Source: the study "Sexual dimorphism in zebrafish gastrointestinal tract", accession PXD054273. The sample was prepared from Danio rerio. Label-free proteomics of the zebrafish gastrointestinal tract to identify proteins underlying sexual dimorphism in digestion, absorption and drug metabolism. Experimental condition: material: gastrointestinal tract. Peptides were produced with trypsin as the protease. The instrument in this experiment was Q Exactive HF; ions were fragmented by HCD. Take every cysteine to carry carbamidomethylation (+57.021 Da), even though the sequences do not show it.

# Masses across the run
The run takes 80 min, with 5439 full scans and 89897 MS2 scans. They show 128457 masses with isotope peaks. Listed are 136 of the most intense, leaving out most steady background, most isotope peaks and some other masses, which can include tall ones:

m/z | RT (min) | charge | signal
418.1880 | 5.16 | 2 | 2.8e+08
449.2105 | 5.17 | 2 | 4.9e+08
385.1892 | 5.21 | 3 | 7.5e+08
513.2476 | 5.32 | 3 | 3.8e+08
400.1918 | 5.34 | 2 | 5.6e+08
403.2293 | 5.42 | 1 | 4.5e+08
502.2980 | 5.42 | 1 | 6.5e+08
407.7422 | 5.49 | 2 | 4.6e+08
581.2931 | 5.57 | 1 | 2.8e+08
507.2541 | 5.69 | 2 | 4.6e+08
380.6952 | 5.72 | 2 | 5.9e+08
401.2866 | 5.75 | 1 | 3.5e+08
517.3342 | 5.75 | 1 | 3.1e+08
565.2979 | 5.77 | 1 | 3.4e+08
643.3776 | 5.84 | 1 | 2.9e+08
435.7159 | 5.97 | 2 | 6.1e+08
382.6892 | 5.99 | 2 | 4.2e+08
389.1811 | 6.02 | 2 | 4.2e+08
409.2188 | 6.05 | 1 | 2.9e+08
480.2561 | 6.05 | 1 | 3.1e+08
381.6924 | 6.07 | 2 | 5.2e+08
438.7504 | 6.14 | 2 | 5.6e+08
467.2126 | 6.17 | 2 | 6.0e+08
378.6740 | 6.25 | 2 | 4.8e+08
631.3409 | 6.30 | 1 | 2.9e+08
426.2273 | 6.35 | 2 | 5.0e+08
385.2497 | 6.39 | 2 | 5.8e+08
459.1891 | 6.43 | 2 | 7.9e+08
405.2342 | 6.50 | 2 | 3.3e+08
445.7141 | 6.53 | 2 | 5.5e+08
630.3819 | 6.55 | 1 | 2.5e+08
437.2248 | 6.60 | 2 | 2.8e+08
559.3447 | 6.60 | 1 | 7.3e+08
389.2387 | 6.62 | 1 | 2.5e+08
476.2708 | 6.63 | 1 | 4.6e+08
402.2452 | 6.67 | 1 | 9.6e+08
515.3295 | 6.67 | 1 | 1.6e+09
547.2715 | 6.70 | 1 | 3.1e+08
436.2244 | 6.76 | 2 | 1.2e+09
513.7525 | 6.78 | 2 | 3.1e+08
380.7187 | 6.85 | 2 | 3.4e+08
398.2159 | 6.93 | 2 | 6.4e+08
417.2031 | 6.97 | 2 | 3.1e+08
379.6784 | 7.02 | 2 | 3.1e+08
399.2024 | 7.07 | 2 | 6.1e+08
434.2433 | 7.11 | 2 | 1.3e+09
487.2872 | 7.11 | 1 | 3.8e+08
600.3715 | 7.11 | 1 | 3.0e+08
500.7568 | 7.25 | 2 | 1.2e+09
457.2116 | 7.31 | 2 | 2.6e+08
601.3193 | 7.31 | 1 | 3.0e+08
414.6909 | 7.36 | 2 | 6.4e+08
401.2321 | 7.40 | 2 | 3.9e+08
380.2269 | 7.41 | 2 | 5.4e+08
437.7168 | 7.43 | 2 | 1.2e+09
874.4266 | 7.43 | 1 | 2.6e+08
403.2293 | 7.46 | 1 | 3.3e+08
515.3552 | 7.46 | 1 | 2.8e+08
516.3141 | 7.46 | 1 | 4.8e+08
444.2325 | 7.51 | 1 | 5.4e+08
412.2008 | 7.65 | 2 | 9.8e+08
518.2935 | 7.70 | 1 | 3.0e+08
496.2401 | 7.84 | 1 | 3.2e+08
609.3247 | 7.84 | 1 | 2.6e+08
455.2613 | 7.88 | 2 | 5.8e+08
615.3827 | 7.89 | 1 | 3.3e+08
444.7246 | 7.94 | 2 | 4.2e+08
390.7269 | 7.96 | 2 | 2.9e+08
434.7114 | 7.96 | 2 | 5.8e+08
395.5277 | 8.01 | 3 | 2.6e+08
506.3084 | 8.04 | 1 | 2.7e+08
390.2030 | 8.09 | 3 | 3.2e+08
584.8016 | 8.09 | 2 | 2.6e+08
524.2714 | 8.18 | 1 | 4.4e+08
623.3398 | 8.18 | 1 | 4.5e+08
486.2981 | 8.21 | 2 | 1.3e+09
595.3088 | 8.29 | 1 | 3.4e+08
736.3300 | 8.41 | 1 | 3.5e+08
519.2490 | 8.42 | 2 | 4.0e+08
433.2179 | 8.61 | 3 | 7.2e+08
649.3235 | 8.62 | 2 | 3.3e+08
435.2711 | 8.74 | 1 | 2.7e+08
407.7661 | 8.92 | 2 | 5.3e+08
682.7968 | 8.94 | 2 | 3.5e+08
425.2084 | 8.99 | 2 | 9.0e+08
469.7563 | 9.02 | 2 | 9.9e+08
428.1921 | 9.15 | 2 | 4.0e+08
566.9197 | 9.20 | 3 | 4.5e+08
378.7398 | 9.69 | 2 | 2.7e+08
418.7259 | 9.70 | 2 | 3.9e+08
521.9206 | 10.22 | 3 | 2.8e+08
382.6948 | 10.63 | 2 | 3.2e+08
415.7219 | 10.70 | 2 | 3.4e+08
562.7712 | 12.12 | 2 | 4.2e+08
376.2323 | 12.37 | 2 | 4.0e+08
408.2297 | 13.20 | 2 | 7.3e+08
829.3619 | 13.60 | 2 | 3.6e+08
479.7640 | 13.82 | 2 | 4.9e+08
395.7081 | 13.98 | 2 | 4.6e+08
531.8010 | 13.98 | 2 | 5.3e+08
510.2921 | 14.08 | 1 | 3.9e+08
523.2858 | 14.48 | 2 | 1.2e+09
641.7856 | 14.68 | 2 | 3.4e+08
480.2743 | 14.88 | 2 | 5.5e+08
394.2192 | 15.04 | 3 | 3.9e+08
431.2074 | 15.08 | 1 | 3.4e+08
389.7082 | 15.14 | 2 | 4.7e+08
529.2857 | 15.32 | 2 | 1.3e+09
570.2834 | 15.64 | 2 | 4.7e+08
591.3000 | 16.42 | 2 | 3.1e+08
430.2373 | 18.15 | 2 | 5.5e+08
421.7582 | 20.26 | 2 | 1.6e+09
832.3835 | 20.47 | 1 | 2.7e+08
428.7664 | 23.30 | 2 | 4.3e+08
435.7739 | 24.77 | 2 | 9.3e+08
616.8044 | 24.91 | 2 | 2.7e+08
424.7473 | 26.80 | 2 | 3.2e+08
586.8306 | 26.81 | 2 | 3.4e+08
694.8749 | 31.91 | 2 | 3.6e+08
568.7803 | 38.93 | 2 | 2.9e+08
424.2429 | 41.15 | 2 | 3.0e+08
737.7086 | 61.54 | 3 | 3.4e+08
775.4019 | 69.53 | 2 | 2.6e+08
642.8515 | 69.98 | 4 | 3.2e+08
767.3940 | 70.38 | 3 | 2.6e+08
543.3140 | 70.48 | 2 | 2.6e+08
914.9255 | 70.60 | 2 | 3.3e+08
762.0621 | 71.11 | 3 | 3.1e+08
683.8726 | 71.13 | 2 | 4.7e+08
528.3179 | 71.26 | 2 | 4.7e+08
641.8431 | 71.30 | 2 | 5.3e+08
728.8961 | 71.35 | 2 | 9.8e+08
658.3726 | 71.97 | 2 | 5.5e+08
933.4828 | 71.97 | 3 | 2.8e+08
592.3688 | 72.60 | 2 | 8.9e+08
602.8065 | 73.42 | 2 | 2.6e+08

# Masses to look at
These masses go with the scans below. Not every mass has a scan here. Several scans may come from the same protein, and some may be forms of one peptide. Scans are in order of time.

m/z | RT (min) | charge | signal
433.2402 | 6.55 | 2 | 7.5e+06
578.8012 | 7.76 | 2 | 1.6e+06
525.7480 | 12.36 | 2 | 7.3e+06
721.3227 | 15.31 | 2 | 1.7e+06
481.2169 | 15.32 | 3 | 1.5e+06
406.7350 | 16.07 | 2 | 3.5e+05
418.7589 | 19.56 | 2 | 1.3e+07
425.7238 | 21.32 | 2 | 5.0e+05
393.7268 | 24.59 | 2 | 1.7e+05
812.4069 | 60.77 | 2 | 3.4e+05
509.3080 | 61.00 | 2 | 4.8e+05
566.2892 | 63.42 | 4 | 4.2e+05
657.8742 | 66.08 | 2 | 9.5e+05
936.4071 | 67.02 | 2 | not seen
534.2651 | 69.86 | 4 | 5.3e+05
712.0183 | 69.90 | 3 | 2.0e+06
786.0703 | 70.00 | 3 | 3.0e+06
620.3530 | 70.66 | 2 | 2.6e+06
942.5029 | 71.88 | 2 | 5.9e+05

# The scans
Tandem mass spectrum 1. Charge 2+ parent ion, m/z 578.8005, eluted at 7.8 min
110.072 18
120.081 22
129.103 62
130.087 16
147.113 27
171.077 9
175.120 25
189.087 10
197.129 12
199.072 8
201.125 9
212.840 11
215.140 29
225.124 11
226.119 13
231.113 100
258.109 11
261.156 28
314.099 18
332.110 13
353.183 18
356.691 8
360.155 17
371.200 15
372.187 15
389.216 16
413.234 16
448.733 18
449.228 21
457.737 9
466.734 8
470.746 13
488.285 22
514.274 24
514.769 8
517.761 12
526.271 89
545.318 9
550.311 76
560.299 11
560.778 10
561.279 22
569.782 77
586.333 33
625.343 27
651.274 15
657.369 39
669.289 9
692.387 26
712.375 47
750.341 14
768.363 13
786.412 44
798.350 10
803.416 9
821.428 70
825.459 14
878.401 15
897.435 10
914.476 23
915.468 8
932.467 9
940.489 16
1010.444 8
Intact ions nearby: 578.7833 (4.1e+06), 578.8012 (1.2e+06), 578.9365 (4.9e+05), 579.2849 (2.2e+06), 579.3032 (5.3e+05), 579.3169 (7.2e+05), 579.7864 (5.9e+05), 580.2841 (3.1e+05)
Matched peaks:
147.113: y1 +K
586.333: y5
657.369: y6 +A
786.412: y7 +E
914.476: y8 +Q
457.737: y8²⁺
514.274: y9²⁺ +L
129.103: y1-H2O
130.087: y1-NH3
897.435: y8-NH3
448.733: y8-H2O²⁺
449.228: y8-NH3²⁺
225.124: b2-H2O
353.183: b3-H2O
215.140: a2
258.109: int(EAG)
Best hit: ELQEAGERPK
Probability correct: 99%

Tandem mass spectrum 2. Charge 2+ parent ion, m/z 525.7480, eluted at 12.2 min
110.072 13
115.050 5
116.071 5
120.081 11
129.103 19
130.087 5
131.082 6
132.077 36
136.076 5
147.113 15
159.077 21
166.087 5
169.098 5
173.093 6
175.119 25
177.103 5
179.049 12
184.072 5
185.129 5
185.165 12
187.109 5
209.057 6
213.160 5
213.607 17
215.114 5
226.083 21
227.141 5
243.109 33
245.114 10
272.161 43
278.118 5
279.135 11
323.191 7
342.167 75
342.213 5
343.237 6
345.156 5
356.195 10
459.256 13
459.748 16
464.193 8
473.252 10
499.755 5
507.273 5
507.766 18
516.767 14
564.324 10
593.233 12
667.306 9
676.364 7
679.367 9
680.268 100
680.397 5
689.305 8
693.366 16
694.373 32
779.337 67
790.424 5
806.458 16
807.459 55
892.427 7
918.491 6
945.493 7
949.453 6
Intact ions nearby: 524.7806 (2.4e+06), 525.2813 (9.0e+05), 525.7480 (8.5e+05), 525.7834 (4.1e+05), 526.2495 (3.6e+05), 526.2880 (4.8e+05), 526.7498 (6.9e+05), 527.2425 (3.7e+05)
Matched peaks:
175.119: y1 +R
464.193: y3 +CE
593.233: y4 +E
680.268: y5 +S
779.337: y6 +V
892.427: y7 +L
159.077: b2 +TG
272.161: b3 +L
131.082: a2
Best hit: TGLVSECER
Probability correct: 99%
Likely co-fragmented peptide: NQLENFRK (2+), giving y1 147.113, b2 243.109, b3 356.195, y4 564.324, y5 693.366, y6 806.458

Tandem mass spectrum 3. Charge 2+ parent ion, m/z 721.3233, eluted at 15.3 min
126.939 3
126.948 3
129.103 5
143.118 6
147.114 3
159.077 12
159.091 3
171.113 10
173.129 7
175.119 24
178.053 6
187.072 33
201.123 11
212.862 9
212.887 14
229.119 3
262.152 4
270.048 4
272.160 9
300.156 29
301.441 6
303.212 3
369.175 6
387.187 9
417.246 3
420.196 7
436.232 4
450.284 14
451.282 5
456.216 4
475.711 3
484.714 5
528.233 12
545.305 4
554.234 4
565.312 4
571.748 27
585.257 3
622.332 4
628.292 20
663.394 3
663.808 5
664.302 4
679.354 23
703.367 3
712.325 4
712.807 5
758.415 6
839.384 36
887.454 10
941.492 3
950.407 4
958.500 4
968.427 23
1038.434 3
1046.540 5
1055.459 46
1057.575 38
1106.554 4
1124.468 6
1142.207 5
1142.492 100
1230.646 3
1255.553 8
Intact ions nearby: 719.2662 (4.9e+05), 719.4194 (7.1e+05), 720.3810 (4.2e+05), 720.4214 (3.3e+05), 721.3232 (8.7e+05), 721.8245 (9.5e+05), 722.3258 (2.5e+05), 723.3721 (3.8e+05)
Matched peaks:
175.119: y1 +R
303.212: y2 +K
450.284: y3 +F
565.312: y4 +D
622.332: y5 +G
679.354: y6 +G
839.384: y7 +C
420.196: y7²⁺
968.427: y8 +E
484.714: y8²⁺
1055.459: y9 +S
528.233: y9²⁺
1142.492: y10 +S
571.748: y10²⁺
628.292: y11²⁺ +I
663.808: y12²⁺ +A
187.072: b2 +DA
300.156: b3 +I
387.187: b4 +S
475.711: y8-H2O²⁺
1038.434: y9-NH3
369.175: b4-H2O
585.257: b6-H2O
159.077: a2
272.160: a3
712.325: p-H2O²⁺
712.807: p-NH3²⁺
173.129: int(IS-CO)
201.123: int(IS)
Best hit: DAISSECGGDFKR
Probability correct: 50%
Competing matches: DALSSECGGDFKR, probability 50%
These differ only by I and L, which have the same mass.

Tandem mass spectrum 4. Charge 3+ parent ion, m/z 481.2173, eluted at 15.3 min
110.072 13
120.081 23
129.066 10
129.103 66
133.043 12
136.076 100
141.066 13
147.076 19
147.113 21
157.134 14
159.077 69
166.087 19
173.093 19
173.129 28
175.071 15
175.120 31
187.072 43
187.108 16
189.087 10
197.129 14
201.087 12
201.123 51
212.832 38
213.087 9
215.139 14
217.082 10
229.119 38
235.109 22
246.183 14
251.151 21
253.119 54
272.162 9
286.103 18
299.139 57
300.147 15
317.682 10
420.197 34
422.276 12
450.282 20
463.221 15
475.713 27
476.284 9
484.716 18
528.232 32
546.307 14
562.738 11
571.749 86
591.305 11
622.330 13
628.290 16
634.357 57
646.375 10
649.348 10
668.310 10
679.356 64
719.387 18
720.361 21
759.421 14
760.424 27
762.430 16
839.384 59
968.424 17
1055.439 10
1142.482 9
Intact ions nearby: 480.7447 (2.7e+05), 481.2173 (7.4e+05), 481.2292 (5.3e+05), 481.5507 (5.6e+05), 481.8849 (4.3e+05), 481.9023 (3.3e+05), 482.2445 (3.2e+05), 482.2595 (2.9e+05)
Matched peaks:
175.120: y1 +R
450.282: y3 +FK
622.330: y5 +GD
679.356: y6 +G
839.384: y7 +C
420.197: y7²⁺
968.424: y8 +E
484.716: y8²⁺
528.232: y9²⁺ +S
1142.482: y10 +S
571.749: y10²⁺
628.290: y11²⁺ +I
187.072: b2 +DA
475.713: y8-H2O²⁺
562.738: y10-H2O²⁺
159.077: a2
272.162: a3
120.081: Imm-F
133.043: Imm-C(cam)
Best hit: DAISSECGGDFKR
Probability correct: 50%
Competing matches: DALSSECGGDFKR, probability 50%
These differ only by I and L, which have the same mass.

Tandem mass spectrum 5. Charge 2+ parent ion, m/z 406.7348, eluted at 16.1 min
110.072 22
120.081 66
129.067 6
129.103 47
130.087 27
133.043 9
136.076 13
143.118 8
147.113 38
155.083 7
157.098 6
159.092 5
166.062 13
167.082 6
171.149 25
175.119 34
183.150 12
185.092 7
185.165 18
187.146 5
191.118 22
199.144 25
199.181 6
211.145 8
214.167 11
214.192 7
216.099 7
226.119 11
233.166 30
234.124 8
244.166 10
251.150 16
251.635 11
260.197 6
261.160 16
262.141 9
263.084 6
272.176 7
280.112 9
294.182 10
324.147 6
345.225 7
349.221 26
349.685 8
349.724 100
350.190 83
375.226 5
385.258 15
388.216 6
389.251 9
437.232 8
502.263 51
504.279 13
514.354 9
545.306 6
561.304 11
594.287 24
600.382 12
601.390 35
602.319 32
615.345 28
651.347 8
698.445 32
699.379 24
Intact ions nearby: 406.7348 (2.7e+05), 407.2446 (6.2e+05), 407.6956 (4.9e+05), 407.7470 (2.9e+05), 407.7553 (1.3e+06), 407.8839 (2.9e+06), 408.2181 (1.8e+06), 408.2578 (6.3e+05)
Matched peaks:
175.119: y1 +R
345.225: y3 +GL
545.306: y5 +AE
602.319: y6 +G
699.379: y7 +P
350.190: y7²⁺
211.145: b2 +IP
183.150: a2
Best hit: IPGAEGLR
Probability correct: 80%
Competing matches: anything else, probability 20%

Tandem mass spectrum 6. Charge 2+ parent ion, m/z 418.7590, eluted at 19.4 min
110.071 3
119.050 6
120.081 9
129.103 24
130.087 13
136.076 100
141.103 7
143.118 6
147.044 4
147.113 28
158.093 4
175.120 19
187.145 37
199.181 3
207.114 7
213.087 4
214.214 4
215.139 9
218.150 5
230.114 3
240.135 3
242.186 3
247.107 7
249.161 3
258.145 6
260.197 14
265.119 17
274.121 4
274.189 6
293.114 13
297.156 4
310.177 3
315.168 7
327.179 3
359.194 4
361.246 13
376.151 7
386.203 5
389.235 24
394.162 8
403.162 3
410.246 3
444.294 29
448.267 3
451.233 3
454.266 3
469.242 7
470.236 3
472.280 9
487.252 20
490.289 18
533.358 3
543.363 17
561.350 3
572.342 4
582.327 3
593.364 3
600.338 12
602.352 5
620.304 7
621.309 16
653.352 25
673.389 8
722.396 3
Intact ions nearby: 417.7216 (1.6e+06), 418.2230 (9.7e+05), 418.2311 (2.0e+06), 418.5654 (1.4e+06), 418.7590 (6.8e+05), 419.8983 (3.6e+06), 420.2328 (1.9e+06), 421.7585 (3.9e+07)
Matched peaks: no ion series assigned
Best hit: not identified

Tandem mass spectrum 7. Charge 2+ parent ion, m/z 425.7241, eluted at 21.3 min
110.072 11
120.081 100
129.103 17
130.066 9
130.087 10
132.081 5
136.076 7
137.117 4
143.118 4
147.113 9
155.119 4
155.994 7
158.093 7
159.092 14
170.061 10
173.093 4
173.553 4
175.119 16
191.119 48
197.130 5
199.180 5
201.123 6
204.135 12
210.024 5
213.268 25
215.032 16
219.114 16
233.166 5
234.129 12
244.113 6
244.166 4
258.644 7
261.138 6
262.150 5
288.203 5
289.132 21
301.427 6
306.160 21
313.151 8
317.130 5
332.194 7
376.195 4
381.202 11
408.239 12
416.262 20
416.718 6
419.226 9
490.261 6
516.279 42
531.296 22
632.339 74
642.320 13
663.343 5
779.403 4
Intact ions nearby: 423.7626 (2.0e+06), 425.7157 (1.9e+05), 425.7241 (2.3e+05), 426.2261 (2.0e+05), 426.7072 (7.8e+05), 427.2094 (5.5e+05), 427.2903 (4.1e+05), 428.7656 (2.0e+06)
Matched peaks:
175.119: y1 +R
288.203: y2 +L
416.262: y3 +Q
531.296: y4 +D
632.339: y5 +T
779.403: y6 +F
219.114: b2 +AF
158.093: y1-NH3
381.202: y6-H2O²⁺
191.119: a2
416.718: p-H2O²⁺
120.081: Imm-F
Best hit: AFTDQLR
Probability correct: 99%

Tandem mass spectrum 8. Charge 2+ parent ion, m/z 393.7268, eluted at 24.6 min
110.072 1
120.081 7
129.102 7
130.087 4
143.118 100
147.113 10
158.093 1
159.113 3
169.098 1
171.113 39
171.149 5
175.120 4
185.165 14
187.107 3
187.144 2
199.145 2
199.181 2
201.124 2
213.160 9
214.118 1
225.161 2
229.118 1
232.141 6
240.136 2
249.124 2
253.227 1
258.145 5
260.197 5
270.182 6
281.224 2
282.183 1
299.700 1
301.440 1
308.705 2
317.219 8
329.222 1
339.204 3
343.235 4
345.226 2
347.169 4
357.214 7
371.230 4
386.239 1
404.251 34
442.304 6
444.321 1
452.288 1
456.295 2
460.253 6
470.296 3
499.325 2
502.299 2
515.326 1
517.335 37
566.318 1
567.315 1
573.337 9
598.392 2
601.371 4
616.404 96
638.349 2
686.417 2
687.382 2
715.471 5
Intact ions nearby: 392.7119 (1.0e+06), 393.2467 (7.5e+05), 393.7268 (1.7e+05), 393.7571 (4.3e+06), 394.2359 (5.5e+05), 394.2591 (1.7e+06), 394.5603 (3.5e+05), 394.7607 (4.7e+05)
Matched peaks:
175.120: y1 +R
345.226: y3 +GL
460.253: y4 +D
573.337: y5 +L
687.382: y6 +N
214.118: b2 +VN
158.093: y1-NH3
Best hit: VNLDGLR
Probability correct: 70%
Competing matches: VIGGIDGR, probability 5%; anything else, probability 25%
The evidence is split between these peptides.

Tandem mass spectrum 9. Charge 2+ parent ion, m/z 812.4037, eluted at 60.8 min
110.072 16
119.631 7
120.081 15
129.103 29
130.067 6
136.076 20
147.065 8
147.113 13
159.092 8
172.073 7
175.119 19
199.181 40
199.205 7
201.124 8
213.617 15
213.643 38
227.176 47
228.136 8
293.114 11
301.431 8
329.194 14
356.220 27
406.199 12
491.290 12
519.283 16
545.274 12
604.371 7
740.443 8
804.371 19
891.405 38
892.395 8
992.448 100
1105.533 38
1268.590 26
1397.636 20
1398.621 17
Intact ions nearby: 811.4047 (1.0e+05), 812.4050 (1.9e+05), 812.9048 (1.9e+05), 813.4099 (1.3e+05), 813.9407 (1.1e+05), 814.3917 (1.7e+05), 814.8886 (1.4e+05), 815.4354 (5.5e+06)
Matched peaks:
175.119: y1 +R
329.194: y3 +GP
545.274: y5 +SE
804.371: y7 +CV
891.405: y8 +S
992.448: y9 +T
1105.533: y10 +I
1268.590: y11 +Y
1397.636: y12 +E
227.176: b2 +LL
356.220: b3 +E
519.283: b4 +Y
199.181: a2
491.290: a4
293.114: int(EY)
406.199: int(LEY)
136.076: Imm-Y
Best hit: LLEYITSCVSEGPR
Probability correct: 99%

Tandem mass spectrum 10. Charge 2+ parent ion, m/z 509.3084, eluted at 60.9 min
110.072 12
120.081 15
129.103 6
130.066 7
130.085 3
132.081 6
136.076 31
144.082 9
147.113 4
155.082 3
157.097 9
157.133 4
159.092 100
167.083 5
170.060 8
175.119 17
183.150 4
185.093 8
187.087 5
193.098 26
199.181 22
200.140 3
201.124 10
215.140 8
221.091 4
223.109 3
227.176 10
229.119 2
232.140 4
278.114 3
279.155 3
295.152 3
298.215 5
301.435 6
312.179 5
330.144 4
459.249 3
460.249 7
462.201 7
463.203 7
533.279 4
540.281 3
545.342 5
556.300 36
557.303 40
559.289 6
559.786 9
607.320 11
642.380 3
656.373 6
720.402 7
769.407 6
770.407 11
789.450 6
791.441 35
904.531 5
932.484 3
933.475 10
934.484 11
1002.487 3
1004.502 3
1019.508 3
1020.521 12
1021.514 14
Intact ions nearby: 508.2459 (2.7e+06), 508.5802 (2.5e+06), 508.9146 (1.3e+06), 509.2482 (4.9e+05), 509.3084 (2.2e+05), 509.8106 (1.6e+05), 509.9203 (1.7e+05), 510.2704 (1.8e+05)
Matched peaks:
175.119: y1 +R
232.140: y2 +G
460.249: y4 +VE
607.320: y5 +F
720.402: y6 +I
791.441: y7 +A
904.531: y8 +I
227.176: b2 +II
298.215: b3 +A
199.181: a2
120.081: Imm-F
Best hit: IIAIFVEGR
Probability correct: 99%
Likely co-fragmented peptide: GYWPSYNVPFHR (3+), giving b2 221.091, y2 312.179, y3 459.249, y4 556.300, y6 769.407, y8 1019.508

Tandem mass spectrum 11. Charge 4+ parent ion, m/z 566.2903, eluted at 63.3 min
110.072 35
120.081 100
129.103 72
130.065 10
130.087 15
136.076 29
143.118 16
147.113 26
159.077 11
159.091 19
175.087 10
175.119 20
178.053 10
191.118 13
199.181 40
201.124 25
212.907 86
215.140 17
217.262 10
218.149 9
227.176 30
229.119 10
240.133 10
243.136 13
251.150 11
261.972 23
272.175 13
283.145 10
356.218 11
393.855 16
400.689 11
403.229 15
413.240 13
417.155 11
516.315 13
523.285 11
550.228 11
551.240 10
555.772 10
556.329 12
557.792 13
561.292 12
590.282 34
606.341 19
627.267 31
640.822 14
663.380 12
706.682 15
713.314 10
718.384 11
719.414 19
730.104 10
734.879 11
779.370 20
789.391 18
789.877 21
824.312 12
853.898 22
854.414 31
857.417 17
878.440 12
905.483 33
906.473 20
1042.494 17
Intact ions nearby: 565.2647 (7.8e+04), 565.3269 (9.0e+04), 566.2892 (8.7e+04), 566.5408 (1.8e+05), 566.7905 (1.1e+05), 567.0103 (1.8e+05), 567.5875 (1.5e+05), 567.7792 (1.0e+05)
Matched peaks:
147.113: y1 +K
550.228: y4 +CQD
400.689: y6²⁺ +IH
1042.494: y8 +LE
590.282: y9²⁺ +H
393.855: y9³⁺
789.391: y13²⁺
556.329: b4
857.417: b7 +EGD
129.103: y1-H2O
130.087: y1-NH3
240.133: b2-NH3
356.218: int(LEI)
110.072: Imm-H
159.091: Imm-W
Best hit: KQWIEGDLLHLEIHCQDK
Probability correct: 90%

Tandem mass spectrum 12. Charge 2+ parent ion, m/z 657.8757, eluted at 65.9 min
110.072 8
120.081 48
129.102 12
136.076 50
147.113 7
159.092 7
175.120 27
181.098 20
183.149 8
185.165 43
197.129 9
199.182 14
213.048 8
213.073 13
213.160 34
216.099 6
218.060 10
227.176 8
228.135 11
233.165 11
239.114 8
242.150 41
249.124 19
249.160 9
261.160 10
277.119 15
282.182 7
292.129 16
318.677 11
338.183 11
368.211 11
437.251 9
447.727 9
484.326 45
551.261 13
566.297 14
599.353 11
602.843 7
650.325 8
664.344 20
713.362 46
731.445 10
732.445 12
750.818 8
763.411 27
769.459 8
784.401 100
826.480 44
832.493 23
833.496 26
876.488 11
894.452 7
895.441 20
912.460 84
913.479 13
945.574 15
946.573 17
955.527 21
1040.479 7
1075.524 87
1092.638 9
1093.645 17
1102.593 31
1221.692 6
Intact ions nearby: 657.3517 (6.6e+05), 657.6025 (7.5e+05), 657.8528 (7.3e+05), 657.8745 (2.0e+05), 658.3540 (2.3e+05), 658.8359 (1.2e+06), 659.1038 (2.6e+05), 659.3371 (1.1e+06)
Matched peaks:
175.120: y1 +R
484.326: y4 +PVL
599.353: y5 +D
769.459: y7 +GI
826.480: y8 +G
955.527: y9 +E
1102.593: y10 +F
213.160: b2 +VI
185.165: a2
228.135: int(GGI)
120.081: Imm-F
Best hit: VIFEGGIDPVLR
Probability correct: 99%
Likely co-fragmented peptide: GAIYQAFEVYR (2+), giving b3 242.150, y2 338.183, y3 437.251, y4 566.297, y5 713.362, y6 784.401, y7 912.460, y8 1075.524

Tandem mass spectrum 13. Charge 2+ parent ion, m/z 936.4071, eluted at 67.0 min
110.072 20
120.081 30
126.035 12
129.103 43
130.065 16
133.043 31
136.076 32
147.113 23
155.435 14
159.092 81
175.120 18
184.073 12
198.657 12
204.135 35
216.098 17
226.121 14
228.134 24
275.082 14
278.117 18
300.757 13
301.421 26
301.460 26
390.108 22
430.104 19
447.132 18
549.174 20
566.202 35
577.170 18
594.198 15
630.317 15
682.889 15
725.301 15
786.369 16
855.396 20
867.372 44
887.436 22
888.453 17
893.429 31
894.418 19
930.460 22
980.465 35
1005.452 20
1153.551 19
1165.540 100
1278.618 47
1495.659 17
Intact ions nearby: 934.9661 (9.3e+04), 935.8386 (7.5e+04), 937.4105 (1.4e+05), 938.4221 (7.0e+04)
Matched peaks:
147.113: y1 +K
204.135: y2 +G
867.372: y7
980.465: y8 +L
1165.540: y10 +GQ
1278.618: y11 +I
275.082: b2 +CN
390.108: b3 +D
447.132: b4 +G
594.198: b5 +F
1005.452: b9
129.103: y1-H2O
430.104: b4-NH3
577.170: b5-NH3
133.043: a1
566.202: a5
120.081: Imm-F
Best hit: CNDGFIGQLCECTIGK
Probability correct: 99%

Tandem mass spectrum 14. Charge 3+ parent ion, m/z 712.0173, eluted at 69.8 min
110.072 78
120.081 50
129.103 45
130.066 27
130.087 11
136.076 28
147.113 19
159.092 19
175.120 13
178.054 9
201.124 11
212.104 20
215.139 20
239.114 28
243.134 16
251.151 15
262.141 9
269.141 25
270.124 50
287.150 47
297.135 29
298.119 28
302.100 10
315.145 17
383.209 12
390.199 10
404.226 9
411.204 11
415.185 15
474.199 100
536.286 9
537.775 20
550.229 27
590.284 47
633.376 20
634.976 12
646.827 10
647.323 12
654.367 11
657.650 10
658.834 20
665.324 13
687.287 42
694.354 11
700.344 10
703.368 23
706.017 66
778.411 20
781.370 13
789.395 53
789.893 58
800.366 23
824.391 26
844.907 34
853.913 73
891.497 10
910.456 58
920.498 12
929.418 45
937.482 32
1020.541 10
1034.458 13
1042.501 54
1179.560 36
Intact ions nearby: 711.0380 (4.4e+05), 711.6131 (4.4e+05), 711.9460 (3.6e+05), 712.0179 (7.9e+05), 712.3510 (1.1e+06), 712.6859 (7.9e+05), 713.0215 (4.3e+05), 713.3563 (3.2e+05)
Against scan 11, this peptide measures about 128.10 Da lighter. The peaks in common include that scan's y1, y4, y8, y9²⁺ and y13²⁺.
Matched peaks:
147.113: y1 +K
262.141: y2 +D
390.199: y3 +Q
550.229: y4 +C
687.287: y5 +H
800.366: y6 +I
929.418: y7 +E
1042.501: y8 +L
1179.560: y9 +H
590.284: y9²⁺
646.827: y10²⁺ +L
703.368: y11²⁺ +L
789.395: y13²⁺ +GD
853.913: y14²⁺ +E
910.456: y15²⁺ +I
315.145: b2 +QW
129.103: y1-H2O
130.087: y1-NH3
844.907: y14-H2O²⁺
297.135: b2-H2O
298.119: b2-NH3
411.204: b3-NH3
824.391: b7-H2O
937.482: b8-H2O
537.775: b9-H2O²⁺
658.834: b11-H2O²⁺
287.150: a2
706.017: p-H2O³⁺
215.139: int(IE-CO)
243.134: int(IE)
251.151: int(LH)
302.100: int(EGD)
415.185: int(IEGD)
110.072: Imm-H
159.092: Imm-W
647.323: y10²⁺ iso1
789.893: y13²⁺ iso1
Best hit: QWIEGDLLHLEIHCQDK
Probability correct: 99%

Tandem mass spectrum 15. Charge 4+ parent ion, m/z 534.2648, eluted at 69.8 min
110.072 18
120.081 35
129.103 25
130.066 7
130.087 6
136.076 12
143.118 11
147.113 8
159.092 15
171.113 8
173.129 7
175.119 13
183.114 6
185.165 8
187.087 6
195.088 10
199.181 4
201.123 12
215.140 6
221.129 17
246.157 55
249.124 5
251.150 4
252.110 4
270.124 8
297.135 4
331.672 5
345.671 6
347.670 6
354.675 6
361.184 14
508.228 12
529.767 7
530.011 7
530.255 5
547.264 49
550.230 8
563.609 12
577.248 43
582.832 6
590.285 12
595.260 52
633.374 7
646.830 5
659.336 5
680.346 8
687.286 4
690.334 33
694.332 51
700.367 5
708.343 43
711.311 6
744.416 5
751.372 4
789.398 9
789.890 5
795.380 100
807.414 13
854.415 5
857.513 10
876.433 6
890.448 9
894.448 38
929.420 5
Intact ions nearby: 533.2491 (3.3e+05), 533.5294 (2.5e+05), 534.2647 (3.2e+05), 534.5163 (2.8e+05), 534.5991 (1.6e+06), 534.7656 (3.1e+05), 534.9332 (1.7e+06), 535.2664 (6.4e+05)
Same neutral mass as scan 14, at another charge and at about the same time. Recurring here: that scan's y1, y4, y5, y7, y9²⁺, y10²⁺ and y13²⁺.
Matched peaks:
147.113: y1 +K
550.230: y4 +CQD
687.286: y5 +H
929.420: y7 +EI
590.285: y9²⁺ +HL
646.830: y10²⁺ +L
789.398: y13²⁺ +GDL
129.103: y1-H2O
130.087: y1-NH3
187.087: y3-NH3²⁺
297.135: b2-H2O
711.311: b6-H2O
659.336: b11-NH3²⁺
529.767: p-H2O⁴⁺
530.011: p-NH3⁴⁺
110.072: Imm-H
159.092: Imm-W
Best hit: QWIEGDLLHLEIHCQDK
Probability correct: 90%
Likely co-fragmented peptide: GHGAGGASIVTFWDAR (3+), giving y1 175.119, b2 195.088, y2 246.157, b3 252.110, y3 361.184, b7 508.228, y4 547.264, b8 595.260, y5 694.332, b9 708.343, y6 795.380, b10 807.414, y7 894.448

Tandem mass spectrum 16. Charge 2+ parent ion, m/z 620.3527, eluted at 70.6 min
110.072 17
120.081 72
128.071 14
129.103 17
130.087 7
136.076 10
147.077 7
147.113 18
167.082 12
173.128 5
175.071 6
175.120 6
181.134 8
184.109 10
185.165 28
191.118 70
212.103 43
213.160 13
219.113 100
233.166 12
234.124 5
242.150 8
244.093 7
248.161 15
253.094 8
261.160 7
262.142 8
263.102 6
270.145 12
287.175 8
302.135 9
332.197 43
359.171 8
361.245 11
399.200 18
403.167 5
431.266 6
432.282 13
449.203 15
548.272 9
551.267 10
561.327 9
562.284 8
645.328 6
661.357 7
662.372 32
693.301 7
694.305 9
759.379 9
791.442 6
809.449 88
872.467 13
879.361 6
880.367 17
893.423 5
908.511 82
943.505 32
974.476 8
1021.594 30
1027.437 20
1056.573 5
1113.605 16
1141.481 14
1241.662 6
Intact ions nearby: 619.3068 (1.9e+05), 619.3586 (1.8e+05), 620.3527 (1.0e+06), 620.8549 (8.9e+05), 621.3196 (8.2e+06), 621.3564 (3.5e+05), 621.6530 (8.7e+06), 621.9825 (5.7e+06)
Matched peaks:
147.113: y1 +K
248.161: y2 +T
361.245: y3 +I
432.282: y4 +A
561.327: y5 +E
662.372: y6 +T
809.449: y7 +F
908.511: y8 +V
1021.594: y9 +I
219.113: b2 +AF
332.197: b3 +I
431.266: b4 +V
129.103: y1-H2O
130.087: y1-NH3
191.118: a2
185.165: int(IV-CO)
213.160: int(IV)
233.166: int(FI-CO)
261.160: int(FI)
302.135: int(TEA)
449.203: int(FTEA)
120.081: Imm-F
Best hit: AFIVFTEAITK
Probability correct: 99%

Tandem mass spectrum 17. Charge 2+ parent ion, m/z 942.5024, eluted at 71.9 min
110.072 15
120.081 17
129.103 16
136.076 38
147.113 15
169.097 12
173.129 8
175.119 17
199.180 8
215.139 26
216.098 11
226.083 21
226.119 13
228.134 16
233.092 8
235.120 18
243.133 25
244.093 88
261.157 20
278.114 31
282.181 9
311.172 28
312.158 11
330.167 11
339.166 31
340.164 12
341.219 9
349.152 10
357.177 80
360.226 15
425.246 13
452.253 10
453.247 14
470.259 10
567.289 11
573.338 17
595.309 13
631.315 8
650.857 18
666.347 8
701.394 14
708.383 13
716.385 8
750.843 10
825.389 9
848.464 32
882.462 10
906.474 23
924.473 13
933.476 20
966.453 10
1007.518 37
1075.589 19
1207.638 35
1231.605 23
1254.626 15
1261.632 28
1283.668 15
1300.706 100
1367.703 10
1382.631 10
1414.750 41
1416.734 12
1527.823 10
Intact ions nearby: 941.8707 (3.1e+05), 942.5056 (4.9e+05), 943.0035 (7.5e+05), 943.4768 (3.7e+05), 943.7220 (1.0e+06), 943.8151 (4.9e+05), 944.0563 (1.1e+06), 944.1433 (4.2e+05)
Matched peaks:
147.113: y1 +K
261.157: y2 +N
360.226: y3 +V
573.338: y5 +NV
701.394: y6 +Q
848.464: y7 +F
1075.589: y9 +NI
1300.706: y11 +PQ
650.857: y11²⁺
1414.750: y12 +N
1527.823: y13 +I
244.093: b2 +EN
357.177: b3 +I
470.259: b4 +I
129.103: y1-H2O
1283.668: y11-NH3
226.083: b2-H2O
339.166: b3-H2O
452.253: b4-H2O
216.098: a2
226.119: int(PQ)
228.134: int(NI)
340.164: int(NPQ)
341.219: int(NII)
453.247: int(INPQ)
120.081: Imm-F
Best hit: ENIINPQNIFQNVVNK
Probability correct: 99%

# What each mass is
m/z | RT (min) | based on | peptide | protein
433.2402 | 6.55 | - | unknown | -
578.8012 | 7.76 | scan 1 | ELQEAGERPK | slc6a19a.1
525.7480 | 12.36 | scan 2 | TGLVSECER | slc6a19a.1
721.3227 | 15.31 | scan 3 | DAISSECGGDFKR (I or L uncertain) | anxa13
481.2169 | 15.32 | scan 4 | DAISSECGGDFKR (I or L uncertain) | anxa13
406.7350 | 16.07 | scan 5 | IPGAEGLR (uncertain) | herc2, if the peptide is right
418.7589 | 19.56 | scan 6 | unknown | -
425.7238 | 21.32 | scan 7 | AFTDQLR | a variant or close relative of ago3
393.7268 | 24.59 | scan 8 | VNLDGLR (uncertain) | -
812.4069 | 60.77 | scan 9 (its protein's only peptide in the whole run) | LLEYITSCVSEGPR | abcc12 (rests on one peptide)
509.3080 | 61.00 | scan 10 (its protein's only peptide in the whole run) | IIAIFVEGR | tgoln2 (rests on one peptide)
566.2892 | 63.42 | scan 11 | KQWIEGDLLHLEIHCQDK | rbp2a
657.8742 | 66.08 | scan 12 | VIFEGGIDPVLR | mpx
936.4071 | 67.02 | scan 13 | CNDGFIGQLCECTIGK | itgb2
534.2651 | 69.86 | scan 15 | QWIEGDLLHLEIHCQDK | rbp2a
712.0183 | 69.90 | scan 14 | QWIEGDLLHLEIHCQDK | rbp2a
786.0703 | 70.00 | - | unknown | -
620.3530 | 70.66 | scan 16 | AFIVFTEAITK | slc6a19a.1
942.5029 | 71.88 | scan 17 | ENIINPQNIFQNVVNK | itgb2

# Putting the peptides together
- Scans 1, 2 and 16: 3 peptides of Transporter (slc6a19a.1, Q1RLZ0). These scans cover residues 55-64, 190-198 and 429-439 of its 660 residues.
- Scans 11, 14 and 15: 2 peptides of Cellular retinol-binding protein type II (rbp2a, Q8UVG6). These scans cover residues 108-125 of its 135 residues.
- Scans 13 and 17: 2 peptides of Integrin beta (itgb2, E7FCN5). These scans cover residues 76-91 and 474-489 of its 768 residues.